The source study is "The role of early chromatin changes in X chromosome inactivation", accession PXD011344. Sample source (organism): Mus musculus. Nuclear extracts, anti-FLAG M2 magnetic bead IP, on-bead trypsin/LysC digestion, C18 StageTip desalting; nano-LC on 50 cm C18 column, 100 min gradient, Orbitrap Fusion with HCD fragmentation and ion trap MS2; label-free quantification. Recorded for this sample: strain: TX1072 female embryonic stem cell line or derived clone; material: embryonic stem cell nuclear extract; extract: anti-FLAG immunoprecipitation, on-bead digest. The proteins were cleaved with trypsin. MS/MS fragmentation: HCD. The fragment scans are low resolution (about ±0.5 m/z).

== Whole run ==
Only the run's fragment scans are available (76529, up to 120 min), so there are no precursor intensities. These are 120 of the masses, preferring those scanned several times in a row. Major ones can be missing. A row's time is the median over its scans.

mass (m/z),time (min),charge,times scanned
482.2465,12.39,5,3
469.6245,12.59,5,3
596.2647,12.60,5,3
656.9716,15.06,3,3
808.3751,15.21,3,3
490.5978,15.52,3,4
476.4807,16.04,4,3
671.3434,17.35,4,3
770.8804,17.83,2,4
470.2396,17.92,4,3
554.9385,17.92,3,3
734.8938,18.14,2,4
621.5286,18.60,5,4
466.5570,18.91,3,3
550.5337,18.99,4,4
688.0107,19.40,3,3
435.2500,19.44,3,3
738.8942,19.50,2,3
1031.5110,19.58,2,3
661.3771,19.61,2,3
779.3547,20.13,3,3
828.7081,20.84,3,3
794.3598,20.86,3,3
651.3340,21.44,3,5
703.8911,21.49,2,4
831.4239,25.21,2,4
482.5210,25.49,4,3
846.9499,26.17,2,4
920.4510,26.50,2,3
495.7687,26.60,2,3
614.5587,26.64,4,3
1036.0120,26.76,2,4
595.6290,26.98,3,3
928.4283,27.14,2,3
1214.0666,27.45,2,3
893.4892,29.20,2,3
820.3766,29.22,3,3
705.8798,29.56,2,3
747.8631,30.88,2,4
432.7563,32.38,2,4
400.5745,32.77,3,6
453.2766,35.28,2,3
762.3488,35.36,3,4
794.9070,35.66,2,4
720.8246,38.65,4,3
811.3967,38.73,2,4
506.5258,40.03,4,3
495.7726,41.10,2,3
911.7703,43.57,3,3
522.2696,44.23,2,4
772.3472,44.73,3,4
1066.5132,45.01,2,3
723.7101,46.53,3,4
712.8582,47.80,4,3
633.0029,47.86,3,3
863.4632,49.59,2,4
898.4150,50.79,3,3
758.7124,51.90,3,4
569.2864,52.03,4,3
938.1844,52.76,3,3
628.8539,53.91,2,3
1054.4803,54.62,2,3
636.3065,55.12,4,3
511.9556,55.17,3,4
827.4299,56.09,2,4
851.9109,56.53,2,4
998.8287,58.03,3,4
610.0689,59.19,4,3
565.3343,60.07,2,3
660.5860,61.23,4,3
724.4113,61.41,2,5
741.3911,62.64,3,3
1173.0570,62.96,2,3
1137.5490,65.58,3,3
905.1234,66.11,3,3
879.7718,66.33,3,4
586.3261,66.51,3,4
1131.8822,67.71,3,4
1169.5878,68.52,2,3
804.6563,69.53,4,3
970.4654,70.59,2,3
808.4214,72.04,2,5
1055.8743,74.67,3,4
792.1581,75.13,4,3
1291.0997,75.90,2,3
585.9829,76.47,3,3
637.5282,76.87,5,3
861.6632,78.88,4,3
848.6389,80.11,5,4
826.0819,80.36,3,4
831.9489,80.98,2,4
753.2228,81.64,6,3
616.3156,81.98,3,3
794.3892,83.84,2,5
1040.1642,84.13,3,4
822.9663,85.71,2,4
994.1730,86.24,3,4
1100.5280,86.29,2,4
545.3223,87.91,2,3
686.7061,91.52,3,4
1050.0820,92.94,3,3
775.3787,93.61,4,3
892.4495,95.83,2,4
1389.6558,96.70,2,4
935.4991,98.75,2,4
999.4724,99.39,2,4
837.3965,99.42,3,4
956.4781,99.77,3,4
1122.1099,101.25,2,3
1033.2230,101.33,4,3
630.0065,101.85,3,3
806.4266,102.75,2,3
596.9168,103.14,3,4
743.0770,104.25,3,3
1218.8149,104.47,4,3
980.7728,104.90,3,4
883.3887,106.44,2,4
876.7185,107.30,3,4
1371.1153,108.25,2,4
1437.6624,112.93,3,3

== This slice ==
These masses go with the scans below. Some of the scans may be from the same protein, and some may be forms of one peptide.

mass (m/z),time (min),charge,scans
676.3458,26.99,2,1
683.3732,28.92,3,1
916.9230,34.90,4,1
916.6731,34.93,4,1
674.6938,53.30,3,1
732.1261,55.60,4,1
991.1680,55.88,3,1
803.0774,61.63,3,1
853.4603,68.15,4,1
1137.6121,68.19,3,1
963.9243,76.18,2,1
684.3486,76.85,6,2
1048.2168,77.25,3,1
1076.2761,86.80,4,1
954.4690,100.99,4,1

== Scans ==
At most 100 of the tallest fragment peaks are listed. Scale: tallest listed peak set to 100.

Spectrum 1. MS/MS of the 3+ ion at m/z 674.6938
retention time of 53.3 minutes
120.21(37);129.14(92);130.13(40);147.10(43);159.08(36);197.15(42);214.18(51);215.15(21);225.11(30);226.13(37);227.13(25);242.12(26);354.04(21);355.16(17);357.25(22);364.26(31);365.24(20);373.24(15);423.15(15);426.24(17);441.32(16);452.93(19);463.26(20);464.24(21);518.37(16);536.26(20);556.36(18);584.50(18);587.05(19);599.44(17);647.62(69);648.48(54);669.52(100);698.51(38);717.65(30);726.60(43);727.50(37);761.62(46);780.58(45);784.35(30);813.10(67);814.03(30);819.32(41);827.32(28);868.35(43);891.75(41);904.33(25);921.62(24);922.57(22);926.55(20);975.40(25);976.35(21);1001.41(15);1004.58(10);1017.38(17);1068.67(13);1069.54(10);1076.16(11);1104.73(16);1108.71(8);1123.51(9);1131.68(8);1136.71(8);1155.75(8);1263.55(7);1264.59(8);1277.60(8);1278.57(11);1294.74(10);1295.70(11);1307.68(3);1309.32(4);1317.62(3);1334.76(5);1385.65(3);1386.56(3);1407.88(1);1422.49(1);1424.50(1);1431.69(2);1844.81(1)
Matched peaks: y1 +K = 147.10, y3 +PL = 357.25, y8 = 784.35, y9 +H = 921.62, y10 +F = 1068.67, y12^2 +PQ = 647.62, y14^2 +GT = 726.60, b2 +QL = 242.12, b14^2 = 761.62, y1-18 = 129.14, b2-17 = 225.11, b3-17 = 354.04, b4-17 = 441.32, b12-18 = 1307.68, a2 = 214.18, y4-18 or y12-18^3 = 426.24, imm(F) = 120.21, y10 M+1 = 1069.54
Top hit: QLESIGTPQFHSPVGSPLK
Confidence: 99%

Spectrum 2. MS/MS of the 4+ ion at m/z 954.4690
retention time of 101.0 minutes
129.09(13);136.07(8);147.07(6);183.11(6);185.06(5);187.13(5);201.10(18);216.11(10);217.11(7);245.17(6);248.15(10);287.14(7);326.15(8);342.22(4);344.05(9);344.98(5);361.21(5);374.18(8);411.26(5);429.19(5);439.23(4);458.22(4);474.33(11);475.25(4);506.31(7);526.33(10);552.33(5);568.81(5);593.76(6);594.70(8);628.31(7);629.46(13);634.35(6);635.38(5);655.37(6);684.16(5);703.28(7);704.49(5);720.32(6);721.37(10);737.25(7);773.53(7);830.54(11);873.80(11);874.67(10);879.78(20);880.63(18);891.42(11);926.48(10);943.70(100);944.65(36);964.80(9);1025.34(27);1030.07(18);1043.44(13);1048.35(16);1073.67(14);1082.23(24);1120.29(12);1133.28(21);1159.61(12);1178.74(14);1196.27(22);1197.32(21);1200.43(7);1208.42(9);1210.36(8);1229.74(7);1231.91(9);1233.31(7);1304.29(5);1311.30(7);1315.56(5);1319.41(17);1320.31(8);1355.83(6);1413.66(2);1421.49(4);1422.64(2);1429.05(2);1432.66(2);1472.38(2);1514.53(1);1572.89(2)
Matched peaks: y1 +K = 147.07, y2 +T = 248.15, y3 +I = 361.21, y4 +L = 474.33, y6 +ND = 703.28, y15^2 = 830.54, y17^2 +PE = 943.70, y18^2 +Y = 1025.34, y19^2 +N = 1082.23, y23^2 = 1319.41, y23^3 = 879.78, y28^3 = 1048.35, y30^3 +SK = 1120.29, y32^3 +DI = 1196.27, b3 +EVD = 344.05, b17^2 = 964.80, y1-18 = 129.09, b3-18 = 326.15, b4-18 = 439.23, b5-18 = 526.33, b6-17 = 655.37, b11-18 = 1159.61, a2 = 201.10, a4 = 429.19, imm(Y) = 136.07, y4 M+1 = 475.25
Top hit: EVDISKPGFGFPFETNYPEDSGVDVRDLNDLITK with an M+1 precursor
Confidence: 85%

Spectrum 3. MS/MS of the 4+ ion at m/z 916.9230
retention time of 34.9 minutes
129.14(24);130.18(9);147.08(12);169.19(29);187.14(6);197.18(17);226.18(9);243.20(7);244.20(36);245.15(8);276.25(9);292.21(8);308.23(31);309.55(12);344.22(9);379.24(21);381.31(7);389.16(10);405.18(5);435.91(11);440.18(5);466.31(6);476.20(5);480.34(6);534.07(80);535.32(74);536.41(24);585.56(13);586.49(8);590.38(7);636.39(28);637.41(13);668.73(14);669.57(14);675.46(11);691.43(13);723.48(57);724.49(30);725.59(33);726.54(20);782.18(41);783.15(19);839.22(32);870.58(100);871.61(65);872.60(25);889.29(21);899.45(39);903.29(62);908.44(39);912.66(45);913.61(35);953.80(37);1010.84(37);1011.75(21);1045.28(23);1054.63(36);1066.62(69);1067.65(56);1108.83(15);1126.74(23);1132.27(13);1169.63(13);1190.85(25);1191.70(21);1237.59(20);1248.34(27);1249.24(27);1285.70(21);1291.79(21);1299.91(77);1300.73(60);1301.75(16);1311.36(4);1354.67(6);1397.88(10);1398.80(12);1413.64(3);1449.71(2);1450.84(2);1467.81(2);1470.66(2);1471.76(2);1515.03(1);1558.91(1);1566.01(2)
Matched peaks: y1 +K = 147.08, y2 +P = 244.20, y3 +H = 381.31, y5 +PG = 535.32, y6 +T = 636.39, y7 +S = 723.48, y8 +F = 870.58, y8^2 = 435.91, y10 +PV = 1066.62, y10^2 = 534.07, y11 +C = 1169.63, y11^2 = 585.56, y13 +ED = 1413.64, y14 +G = 1470.66, y22^2 = 1108.83, b3 +LGH = 308.23, b4 +A = 379.24, b5 +S = 466.31, b8^2 +TNQ = 405.18, b14 = 1449.71, b14^2 = 725.59, b15^2 +L = 782.18, b18^2 +N[Deamidated]QT = 953.80, b21^2 +GGS = 1054.63, b23^2 +SG = 1126.74, b26^2 +EDC = 1299.91, b27^3 +P = 899.45, b29^2 +VF = 1471.76, y1-18 = 129.14, y2-18 = 226.18, b30^3 or b20^2 = 1010.84, precursor-18^4 = 912.66, y5 M+1 = 536.41, y6 M+1 = 637.41, y7 M+1 = 724.49, y8 M+1 = 871.61, y10 M+1 = 1067.65, b14 M+1 = 1450.84
Top hit: LGHASTNQSDTSHLLN[Deamidated]QTGGSSGEDCPVFSTPGHPK
Confidence: 50%
Alternatives: LGHASTNQSDTSHLLNQ[Deamidated]TGGSSGEDCPVFSTPGHPK (30%); LGHASTNQSDTSHLLNQTGGSSGEDCPVFSTPGHPK with an M+1 precursor (5%)

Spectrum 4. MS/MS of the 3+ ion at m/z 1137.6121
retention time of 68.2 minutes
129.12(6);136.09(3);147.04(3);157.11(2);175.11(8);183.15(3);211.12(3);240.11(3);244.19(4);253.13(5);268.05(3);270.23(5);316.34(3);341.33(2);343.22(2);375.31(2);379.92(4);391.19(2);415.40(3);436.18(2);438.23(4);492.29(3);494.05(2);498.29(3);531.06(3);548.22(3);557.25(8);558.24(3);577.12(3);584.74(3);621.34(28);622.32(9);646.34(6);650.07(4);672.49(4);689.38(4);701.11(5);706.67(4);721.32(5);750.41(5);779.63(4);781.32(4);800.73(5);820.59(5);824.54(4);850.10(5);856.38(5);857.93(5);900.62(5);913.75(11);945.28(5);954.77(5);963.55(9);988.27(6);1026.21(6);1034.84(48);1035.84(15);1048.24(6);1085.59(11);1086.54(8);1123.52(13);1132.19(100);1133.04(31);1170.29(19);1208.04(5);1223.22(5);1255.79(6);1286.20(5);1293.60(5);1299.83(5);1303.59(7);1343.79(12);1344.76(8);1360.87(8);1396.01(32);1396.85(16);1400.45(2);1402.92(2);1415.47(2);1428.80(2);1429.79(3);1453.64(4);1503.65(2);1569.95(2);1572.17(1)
Matched peaks: y1 +R = 175.11, y19^2 = 1034.84, y26^2 = 1396.01, b2 +IR = 270.23, b5 +HVD = 621.34, b8 +AHA = 900.62, b12 = 1343.79, b14^2 +GV = 750.41, b17^2 +VVQ = 913.75, b22^2 = 1170.29, y4-17 = 498.29, b2-17 = 253.13, b5 M+1 = 622.32, b12 M+1 = 1344.76
Top hit: IRHVDAHATLNDGVVVQVMGLLSNNNQALRR
Confidence: 99%

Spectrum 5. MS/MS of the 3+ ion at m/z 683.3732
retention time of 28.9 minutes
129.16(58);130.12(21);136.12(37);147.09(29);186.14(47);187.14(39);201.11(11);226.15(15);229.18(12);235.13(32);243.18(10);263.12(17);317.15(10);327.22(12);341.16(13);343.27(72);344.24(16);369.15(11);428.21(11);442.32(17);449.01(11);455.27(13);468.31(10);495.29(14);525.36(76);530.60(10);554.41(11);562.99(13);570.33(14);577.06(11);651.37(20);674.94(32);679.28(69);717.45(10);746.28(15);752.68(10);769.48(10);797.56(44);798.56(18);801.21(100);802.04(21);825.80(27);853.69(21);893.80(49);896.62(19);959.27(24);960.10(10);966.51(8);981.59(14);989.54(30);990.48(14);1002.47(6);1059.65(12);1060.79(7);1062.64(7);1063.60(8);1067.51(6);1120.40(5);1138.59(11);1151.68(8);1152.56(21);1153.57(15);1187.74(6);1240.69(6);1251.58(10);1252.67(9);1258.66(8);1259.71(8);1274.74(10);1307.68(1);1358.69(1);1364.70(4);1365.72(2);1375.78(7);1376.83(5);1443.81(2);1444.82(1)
Matched peaks: y1 +K = 147.09, y3 +PV = 343.27, y4 +V = 442.32, y5 +K = 570.33, y7 +LN = 797.56, y8 +V = 896.62, y8^2 = 449.01, y9 +Y = 1059.65, y9^2 = 530.60, y11 +GA = 1187.74, y12 +S = 1274.74, y13 +T = 1375.78, y14^2 +Q = 752.68, y15^2 +P = 801.21, y17^2 +GK = 893.80, y18^2 +M = 959.27, b2 +MM = 263.12, b10 = 989.54, b10^2 = 495.29, b11 +Y = 1152.56, b12 +V = 1251.58, b13 +L = 1364.70, b16^2 +NKV = 853.69, y1-18 = 129.16, y2-17 = 229.18, a2 = 235.13, b11^2 or y16^3 = 577.06, imm(Y) = 136.12, y7 M+1 = 798.56, b10 M+1 = 990.48, y9 M+1 = 1060.79, b11 M+1 = 1153.57, b12 M+1 = 1252.67, b13 M+1 = 1365.72, y13 M+1 = 1376.83
Top hit: MMGKPQTSGAYVLNKVPVK
Confidence: 99%

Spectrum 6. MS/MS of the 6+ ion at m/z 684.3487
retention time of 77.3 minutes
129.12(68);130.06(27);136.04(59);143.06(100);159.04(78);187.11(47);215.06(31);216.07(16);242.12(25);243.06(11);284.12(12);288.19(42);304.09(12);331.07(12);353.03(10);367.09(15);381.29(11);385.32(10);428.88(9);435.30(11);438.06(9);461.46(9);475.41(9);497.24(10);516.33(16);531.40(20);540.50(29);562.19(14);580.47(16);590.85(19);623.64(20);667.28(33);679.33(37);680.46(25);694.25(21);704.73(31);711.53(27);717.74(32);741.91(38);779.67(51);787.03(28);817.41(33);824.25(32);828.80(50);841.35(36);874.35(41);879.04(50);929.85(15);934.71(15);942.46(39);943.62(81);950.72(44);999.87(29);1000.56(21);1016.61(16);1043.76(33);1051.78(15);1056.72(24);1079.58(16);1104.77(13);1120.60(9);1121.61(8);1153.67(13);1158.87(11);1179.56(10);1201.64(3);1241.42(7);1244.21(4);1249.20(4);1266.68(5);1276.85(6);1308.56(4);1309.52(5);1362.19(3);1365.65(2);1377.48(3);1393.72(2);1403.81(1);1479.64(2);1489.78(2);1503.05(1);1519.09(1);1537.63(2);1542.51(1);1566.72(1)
Matched peaks: no ion series assigned
Top hit: no peptide assigned

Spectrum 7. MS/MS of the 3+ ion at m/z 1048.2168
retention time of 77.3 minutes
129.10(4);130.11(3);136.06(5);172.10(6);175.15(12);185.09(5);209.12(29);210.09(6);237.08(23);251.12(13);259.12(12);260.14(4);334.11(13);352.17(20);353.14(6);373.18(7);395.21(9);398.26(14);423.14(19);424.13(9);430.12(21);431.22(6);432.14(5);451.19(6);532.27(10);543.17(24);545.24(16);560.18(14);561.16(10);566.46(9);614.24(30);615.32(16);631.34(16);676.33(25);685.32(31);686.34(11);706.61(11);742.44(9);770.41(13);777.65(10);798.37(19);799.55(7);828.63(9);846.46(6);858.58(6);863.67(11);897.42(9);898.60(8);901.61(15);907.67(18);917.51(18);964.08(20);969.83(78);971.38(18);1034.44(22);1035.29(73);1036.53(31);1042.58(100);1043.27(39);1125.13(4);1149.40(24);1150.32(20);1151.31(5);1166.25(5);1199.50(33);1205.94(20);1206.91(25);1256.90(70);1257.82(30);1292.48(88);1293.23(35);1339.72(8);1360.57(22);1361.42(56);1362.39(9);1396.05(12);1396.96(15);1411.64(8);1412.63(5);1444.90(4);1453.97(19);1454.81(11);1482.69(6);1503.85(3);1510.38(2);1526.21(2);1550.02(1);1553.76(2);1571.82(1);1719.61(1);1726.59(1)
Matched peaks: y1 +R = 175.15, y19^2 = 1035.29, y23^2 = 1256.90, y24^2 +A = 1292.48, y25^2 +H = 1360.57, y26^2 +A = 1396.05, y27^2 +D = 1453.97, y27^3 = 969.83, b2 +HV = 237.08, b3 +D = 352.17, b4 +A = 423.14, b5 +H = 560.18, b6 +A = 631.34, b16^2 = 828.63, y12-17 = 1339.72, y27-18^2 = 1444.90, b3-18 = 334.11, a2 = 209.12, a4 = 395.21, a5 = 532.27, b11^2 or y15-18^3 = 566.46, y16^2 or y25^3 = 907.67, precursor-18^3 = 1042.58, b3 M+1 = 353.14
Top hit: HVDAHATLNDGVVVQVMGLLSNNNQ[Deamidated]ALRR
Confidence: 25%
Alternatives: HVDAHATLNDGVVVQVMGLLSNNN[Deamidated]QALRR (20%); HVDAHATLNDGVVVQVMGLLSN[Deamidated]NNQALRR (20%); HVDAHATLNDGVVVQVMGLLSNN[Deamidated]NQALRR (20%)
These differ only in where the modification sits.

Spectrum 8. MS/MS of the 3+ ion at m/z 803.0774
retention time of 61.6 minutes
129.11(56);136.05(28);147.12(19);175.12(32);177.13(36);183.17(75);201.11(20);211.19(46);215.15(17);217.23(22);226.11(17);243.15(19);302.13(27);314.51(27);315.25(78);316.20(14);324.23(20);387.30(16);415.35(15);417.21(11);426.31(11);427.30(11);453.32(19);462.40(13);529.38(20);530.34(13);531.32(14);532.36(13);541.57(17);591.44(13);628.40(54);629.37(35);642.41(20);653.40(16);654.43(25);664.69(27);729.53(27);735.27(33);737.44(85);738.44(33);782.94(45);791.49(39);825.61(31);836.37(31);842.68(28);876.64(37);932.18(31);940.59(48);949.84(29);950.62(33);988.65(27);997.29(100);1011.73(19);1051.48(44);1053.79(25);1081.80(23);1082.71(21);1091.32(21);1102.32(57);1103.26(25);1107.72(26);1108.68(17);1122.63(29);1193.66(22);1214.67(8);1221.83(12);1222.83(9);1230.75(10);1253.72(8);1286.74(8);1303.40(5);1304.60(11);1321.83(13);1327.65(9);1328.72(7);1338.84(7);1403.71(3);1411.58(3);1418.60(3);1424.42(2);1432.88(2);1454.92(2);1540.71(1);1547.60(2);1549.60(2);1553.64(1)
Matched peaks: y1 +K = 147.12, y3 +PA = 315.25, y4 +F = 462.40, y7 +STS = 737.44, y9 +NV = 950.62, y10 +T = 1051.48, y11 +A = 1122.63, y12 +A = 1193.66, y13 +Q = 1321.83, y15^2 +DK = 782.94, y18^2 +EAD = 940.59, y19^2 +L = 997.29, y20^2 +I = 1053.79, y21^2 +P = 1102.32, y21^3 = 735.27, b3 +GFP = 302.13, b4 +I = 415.35, b11 = 1214.67, b14^2 +AAT = 729.53, y1-18 = 129.11, y2-17 = 201.11, y5-18 = 531.32, b13-18 = 1338.84, a2 = 177.13, a4 = 387.30, y8 or b16^2 = 836.37, y7 M+1 = 738.44
Top hit: GFPILEADDKQAATNVSTSFPAK
Confidence: 99%

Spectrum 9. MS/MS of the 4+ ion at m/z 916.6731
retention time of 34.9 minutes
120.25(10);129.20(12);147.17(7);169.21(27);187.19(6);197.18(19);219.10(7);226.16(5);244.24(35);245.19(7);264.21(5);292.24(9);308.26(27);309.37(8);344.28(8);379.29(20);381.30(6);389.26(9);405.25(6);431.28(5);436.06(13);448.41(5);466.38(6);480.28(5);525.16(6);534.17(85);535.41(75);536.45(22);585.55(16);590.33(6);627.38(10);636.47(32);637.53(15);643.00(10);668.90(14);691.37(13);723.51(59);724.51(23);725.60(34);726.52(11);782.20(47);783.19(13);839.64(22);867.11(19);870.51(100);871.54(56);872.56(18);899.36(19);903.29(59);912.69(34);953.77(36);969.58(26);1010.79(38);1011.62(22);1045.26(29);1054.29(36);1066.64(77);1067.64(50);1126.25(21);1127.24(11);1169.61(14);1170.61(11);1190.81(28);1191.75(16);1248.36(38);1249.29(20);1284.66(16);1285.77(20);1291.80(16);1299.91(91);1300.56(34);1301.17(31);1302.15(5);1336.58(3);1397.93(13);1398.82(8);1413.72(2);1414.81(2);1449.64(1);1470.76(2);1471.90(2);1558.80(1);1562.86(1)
Matched peaks: y1 +K = 147.17, y2 +P = 244.24, y3 +H = 381.30, y5 +PG = 535.41, y6 +T = 636.47, y7 +S = 723.51, y8 +F = 870.51, y8^2 = 436.06, y9 +V = 969.58, y10 +P = 1066.64, y11 +C = 1169.61, y11^2 = 585.55, y12 +D = 1284.66, y12^2 = 643.00, y13 +E = 1413.72, y14 +G = 1470.76, b3 +LGH = 308.26, b4 +A = 379.29, b5 +S = 466.38, b8^2 +TNQ = 405.25, b13 = 1336.58, b13^2 = 668.90, b14^2 +L = 725.60, b15 +L = 1562.86, b15^2 = 782.20, b17^2 +NQ = 903.29, b18^2 +T = 953.77, b20^2 +GG = 1010.79, b21^2 +S = 1054.29, b23^2 +SG = 1126.25, b24^2 +E = 1190.81, b25^2 +D = 1248.36, b26^2 +C = 1299.91, b26^3 = 867.11, b27^3 +P = 899.36, b28^2 +V = 1397.93, y1-18 = 129.20, y2-18 = 226.16, b5-18 = 448.41, b21-18^2 = 1045.26, imm(F) = 120.25, y5 M+1 = 536.45, y6 M+1 = 637.53, y7 M+1 = 724.51, y8 M+1 = 871.54, y10 M+1 = 1067.64, y11 M+1 = 1170.61, y13 M+1 = 1414.81, y14 M+1 = 1471.90
Top hit: LGHASTNQSDTSHLLNQTGGSSGEDCPVFSTPGHPK
Confidence: 99%

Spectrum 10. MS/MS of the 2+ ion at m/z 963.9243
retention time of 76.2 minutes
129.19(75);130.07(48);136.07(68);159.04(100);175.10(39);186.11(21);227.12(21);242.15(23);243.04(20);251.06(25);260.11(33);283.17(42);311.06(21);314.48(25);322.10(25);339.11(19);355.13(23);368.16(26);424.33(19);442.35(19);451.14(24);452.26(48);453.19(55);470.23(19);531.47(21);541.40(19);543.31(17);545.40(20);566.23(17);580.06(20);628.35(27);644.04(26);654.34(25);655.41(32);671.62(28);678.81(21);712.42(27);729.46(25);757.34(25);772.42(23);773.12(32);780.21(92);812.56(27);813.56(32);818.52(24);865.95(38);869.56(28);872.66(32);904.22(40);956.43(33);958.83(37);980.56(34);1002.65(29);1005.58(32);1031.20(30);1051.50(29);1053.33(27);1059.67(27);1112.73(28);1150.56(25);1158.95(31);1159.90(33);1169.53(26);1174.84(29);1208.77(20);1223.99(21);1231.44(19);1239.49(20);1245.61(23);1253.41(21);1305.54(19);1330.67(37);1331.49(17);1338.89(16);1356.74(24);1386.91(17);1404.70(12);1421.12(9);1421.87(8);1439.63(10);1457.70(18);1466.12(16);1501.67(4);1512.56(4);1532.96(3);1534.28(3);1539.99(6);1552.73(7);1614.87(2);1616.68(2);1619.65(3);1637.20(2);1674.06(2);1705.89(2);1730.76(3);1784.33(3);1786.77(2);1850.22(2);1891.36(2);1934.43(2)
Matched peaks: no ion series assigned
Top hit: unassigned

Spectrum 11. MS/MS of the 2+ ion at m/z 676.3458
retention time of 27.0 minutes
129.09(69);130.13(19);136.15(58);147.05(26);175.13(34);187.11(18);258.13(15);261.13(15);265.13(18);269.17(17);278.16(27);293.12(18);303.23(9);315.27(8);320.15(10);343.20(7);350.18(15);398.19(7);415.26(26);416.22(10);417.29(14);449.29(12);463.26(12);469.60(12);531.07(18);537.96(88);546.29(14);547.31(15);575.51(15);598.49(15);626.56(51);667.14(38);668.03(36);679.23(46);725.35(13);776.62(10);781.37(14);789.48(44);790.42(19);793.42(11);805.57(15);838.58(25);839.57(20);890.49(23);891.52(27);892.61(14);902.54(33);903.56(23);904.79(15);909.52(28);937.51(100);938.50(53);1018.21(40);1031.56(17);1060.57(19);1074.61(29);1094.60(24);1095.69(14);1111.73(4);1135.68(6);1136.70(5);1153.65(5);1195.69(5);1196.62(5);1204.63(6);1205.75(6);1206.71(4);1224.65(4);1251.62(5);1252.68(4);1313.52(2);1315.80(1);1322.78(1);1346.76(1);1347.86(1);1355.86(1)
Matched peaks: y1 +K = 147.05, y2 +M = 278.16, y3 +H = 415.26, y7 = 903.56, y9 +YE = 1195.69, y9^2 = 598.49, b2 +RY = 320.15, b3 +E = 449.29, b5 +EF = 725.35, b6 +L = 838.58, b7 +V = 937.51, b8 +H = 1074.61, b8^2 = 537.96, y2-17 = 261.13, y3-17 = 398.19, b2-17 = 303.23, a1 = 129.09, a7 = 909.52, precursor-18^2 = 667.14, imm(Y) = 136.15, y3 M+1 = 416.22, b7 M+1 = 938.50
Top hit: RYEEFLVHMK
Confidence: 99%

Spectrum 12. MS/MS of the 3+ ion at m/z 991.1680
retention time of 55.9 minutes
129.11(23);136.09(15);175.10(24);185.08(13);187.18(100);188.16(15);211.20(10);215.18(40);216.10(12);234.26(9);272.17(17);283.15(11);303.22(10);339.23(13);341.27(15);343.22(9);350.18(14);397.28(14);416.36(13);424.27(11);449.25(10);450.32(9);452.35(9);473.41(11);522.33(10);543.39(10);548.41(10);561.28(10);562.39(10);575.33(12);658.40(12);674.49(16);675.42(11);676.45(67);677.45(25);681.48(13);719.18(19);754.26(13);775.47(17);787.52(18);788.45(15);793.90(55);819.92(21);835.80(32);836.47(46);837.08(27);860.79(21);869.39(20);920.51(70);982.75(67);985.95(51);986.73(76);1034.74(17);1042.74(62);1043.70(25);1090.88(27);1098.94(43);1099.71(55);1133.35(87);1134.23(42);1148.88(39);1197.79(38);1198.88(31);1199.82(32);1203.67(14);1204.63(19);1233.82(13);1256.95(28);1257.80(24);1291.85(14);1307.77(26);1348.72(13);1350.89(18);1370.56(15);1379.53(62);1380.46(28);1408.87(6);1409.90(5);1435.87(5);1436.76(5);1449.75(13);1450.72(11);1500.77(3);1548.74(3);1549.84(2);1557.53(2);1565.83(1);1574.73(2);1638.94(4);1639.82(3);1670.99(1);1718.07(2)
Matched peaks: y1 +R = 175.10, y2 +Q = 303.22, y3 +L = 416.36, y5 +PY = 676.45, y11 = 1204.63, y12 +S = 1291.85, y13 +G = 1348.72, y14 +T = 1449.75, y15 +V = 1548.74, y19^2 = 985.95, y20^2 +I = 1042.74, y24^2 = 1256.95, y26^2 +ST = 1350.89, y27^2 +G = 1379.53, y28^2 +L = 1435.87, b2 +TL = 215.18, b3 +G = 272.17, b6 +STD = 575.33, y4-18 = 561.28, y4-17 = 562.39, b4-18 = 341.27, a2 = 187.18, b7-18 or y5-18 = 658.40, y6 or b8 = 775.47, b23^2 or y21^2 = 1098.94, y22^2 or b24^2 = 1148.88, imm(Y) = 136.09, y5 M+1 = 677.45, y14 M+1 = 1450.72, y15 M+1 = 1549.84
Top hit: TLGSTDTVLIGNNHVTGSGSNGNVPYLQR
Confidence: 99%

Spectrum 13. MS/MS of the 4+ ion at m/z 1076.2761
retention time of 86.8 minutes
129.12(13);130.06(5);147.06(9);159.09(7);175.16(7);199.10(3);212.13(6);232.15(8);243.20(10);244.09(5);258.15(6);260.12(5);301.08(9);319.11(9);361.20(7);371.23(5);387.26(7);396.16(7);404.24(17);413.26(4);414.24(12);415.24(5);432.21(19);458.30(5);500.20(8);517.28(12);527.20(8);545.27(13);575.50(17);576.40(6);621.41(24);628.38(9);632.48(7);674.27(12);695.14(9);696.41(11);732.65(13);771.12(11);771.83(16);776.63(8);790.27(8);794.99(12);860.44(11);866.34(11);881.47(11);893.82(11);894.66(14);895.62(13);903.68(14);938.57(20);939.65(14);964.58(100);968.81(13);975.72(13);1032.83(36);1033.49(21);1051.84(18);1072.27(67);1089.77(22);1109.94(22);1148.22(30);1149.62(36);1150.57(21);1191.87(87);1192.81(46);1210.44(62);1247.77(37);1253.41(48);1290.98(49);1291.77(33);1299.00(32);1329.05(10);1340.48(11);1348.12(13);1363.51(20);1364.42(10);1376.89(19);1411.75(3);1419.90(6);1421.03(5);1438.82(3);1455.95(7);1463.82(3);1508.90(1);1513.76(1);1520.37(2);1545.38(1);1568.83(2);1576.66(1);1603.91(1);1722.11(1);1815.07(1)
Matched peaks: y1 +K = 147.06, y2 +L = 260.12, y3 +T = 361.20, y5 +PY = 621.41, y7 +PY = 881.47, y8 +G = 938.57, y10 +PN = 1149.62, y10^2 = 575.50, y11^2 +N = 632.48, y12^2 +K = 696.41, y17^2 = 1033.49, y20^2 +GFL = 1191.87, y22^2 +TL = 1299.00, y23^2 +E = 1363.51, y25^2 +AL = 1455.95, y30^3 = 1148.22, y31^3 +W = 1210.44, y32^3 +E = 1253.41, y33^3 +L = 1290.98, y34^3 +L = 1329.05, y36^3 +SG = 1376.89, b2 +SS = 175.16, b4 +SG = 319.11, b5 +L = 432.21, b6 +L = 545.27, b7 +E = 674.27, b8 +W = 860.44, b14 = 1463.82, b14^2 = 732.65, b15 +L = 1576.66, y1-18 = 129.12, y2-17 = 243.20, b4-18 = 301.08, b5-18 = 414.24, a5 = 404.24, a6 = 517.28, y29^3 or b21-18^2 = 1109.94, imm(W) = 159.09, b5-18 M+1 = 415.24, y8 M+1 = 939.65, y10 M+1 = 1150.57
Top hit: SSSGLLEWDSKSDALETLGFLN[Deamidated]HYQMKNPNGPYPYTLK
Confidence: 25%
Alternatives: SSSGLLEWDSKSDALETLGFLNHYQMKNPNGPYPYTLK with an M+1 precursor (25%); SSSGLLEWDSKSDALETLGFLNHYQ[Deamidated]MKNPNGPYPYTLK (20%); SSSGLLEWDSKSDALETLGFLNHYQMKNPN[Deamidated]GPYPYTLK (20%)

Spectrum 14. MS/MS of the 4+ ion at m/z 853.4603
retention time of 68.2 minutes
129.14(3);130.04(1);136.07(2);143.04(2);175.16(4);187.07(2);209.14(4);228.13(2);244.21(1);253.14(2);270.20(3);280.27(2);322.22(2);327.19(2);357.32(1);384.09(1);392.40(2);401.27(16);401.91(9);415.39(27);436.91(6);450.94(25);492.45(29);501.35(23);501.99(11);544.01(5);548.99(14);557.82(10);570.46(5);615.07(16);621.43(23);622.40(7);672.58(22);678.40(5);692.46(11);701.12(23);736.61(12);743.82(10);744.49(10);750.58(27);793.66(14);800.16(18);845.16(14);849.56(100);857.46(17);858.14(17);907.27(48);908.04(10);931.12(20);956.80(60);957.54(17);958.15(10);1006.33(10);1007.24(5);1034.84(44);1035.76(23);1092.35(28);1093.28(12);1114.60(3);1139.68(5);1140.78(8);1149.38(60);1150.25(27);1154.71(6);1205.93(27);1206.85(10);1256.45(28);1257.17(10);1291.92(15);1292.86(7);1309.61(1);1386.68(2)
The same neutral mass as scan 4, at another charge and at about the same time. Shared peaks include that scan's b2, b5, b14^2, y1 and y19^2.
Matched peaks: y1 +R = 175.16, y5^2 = 322.22, y12^2 = 678.40, y13^2 +M = 743.82, y14^2 +V = 793.66, y15^2 +Q = 857.46, y17^2 +VV = 956.80, y18^2 +V = 1006.33, y19^2 +G = 1034.84, y20^2 +D = 1092.35, y21^2 +N = 1149.38, y22^2 +L = 1205.93, y23^2 +T = 1256.45, y24^2 +A = 1291.92, y26^3 +AH = 931.12, b2 +IR = 270.20, b5 +HVD = 621.43, b6 +A = 692.46, b7^2 +H = 415.39, b8^2 +A = 450.94, b9^2 +T = 501.35, b10 +L = 1114.60, b10^2 = 557.82, b11^2 +N = 615.07, b12^2 +D = 672.58, b13^2 +G = 701.12, b14^2 +V = 750.58, b15^2 +V = 800.16, b16^2 +V = 849.56, y16^2 or y25^3 = 907.27, b5 M+1 = 622.40
Top hit: IRHVDAHATLNDGVVVQVMGLLSNNNQALRR
Confidence: 99%

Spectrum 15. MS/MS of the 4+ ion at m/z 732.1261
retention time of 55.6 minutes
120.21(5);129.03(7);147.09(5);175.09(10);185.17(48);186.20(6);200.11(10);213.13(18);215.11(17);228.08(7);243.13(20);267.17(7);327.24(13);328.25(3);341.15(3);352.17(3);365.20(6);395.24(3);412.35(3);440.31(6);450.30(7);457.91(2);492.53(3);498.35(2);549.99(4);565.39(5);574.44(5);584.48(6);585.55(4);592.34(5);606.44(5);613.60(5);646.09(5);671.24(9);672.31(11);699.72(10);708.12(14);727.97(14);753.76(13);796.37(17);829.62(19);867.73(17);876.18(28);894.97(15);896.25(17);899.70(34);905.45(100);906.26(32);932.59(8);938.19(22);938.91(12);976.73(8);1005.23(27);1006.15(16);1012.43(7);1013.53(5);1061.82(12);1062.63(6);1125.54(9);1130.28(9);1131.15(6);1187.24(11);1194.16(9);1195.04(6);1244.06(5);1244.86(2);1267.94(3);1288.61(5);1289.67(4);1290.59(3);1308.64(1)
Matched peaks: y1 +R = 175.09, y3 +FK = 450.30, y4 +D = 565.39, y8 = 1012.43, y9 +I = 1125.54, y10 +Y = 1288.61, y15^2 = 876.18, y15^3 = 584.48, y17^2 +NS = 976.73, y18^2 +G = 1005.23, y19^2 +I = 1061.82, y19^3 = 708.12, y20^2 +H = 1130.28, y20^3 = 753.76, y21^2 +N = 1187.24, y22^3 +I = 829.62, y24^3 +NI = 905.45, y25^3 +V = 938.19, b2 +LV = 213.13, b3 +N = 327.24, b4 +I = 440.31, a2 = 185.17, precursor-18^4 = 727.97, imm(F) = 120.21, y8 M+1 = 1013.53, y10 M+1 = 1289.67
Top hit: LVNIINHIGNSPNGGHYINDAFDFKR
Confidence: 99%

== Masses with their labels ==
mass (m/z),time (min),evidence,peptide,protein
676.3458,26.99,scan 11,RYEEFLVHMK,Gpatch1
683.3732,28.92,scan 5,MMGKPQTSGAYVLNKVPVK,Rbm27
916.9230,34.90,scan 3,LGHASTNQSDTSHLLN[Deamidated]QTGGSSGEDCPVFSTPGHPK (modification uncertain),Rbm27
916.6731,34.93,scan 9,LGHASTNQSDTSHLLNQTGGSSGEDCPVFSTPGHPK,Rbm27
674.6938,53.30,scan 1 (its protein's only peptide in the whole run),QLESIGTPQFHSPVGSPLK,Mapk6 (rests on one peptide)
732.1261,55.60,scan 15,LVNIINHIGNSPNGGHYINDAFDFKR,Usp26
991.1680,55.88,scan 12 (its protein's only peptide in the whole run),TLGSTDTVLIGNNHVTGSGSNGNVPYLQR,Kdm6a (rests on one peptide)
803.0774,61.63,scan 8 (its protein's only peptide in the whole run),GFPILEADDKQAATNVSTSFPAK,Cpap (rests on one peptide)
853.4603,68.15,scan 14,IRHVDAHATLNDGVVVQVMGLLSNNNQALRR,G3bp1
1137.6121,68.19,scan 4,IRHVDAHATLNDGVVVQVMGLLSNNNQALRR,G3bp1
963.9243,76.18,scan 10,unlabelled,-
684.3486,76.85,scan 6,unlabelled,-
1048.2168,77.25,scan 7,HVDAHATLNDGVVVQVMGLLSNNNQ[Deamidated]ALRR (only a guess),"G3bp1, if the peptide is right"
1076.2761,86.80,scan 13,SSSGLLEWDSKSDALETLGFLN[Deamidated]HYQMKNPNGPYPYTLK (modification uncertain),Hnrnpl
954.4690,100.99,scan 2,EVDISKPGFGFPFETNYPEDSGVDVRDLNDLITK with an M+1 precursor,Usp26

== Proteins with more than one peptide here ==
- Scans 2 and 15: 2 peptides of Ubiquitin carboxyl-terminal hydrolase 26 (Usp26, Q99MX1). These scans cover residues 219-252 and 756-781 of its 835 residues.
- Scans 3, 5 and 9: 2 peptides of RNA-binding protein 27 (Rbm27, Q5SFM8). These scans cover residues 731-749 and 752-787 of its 1060 residues.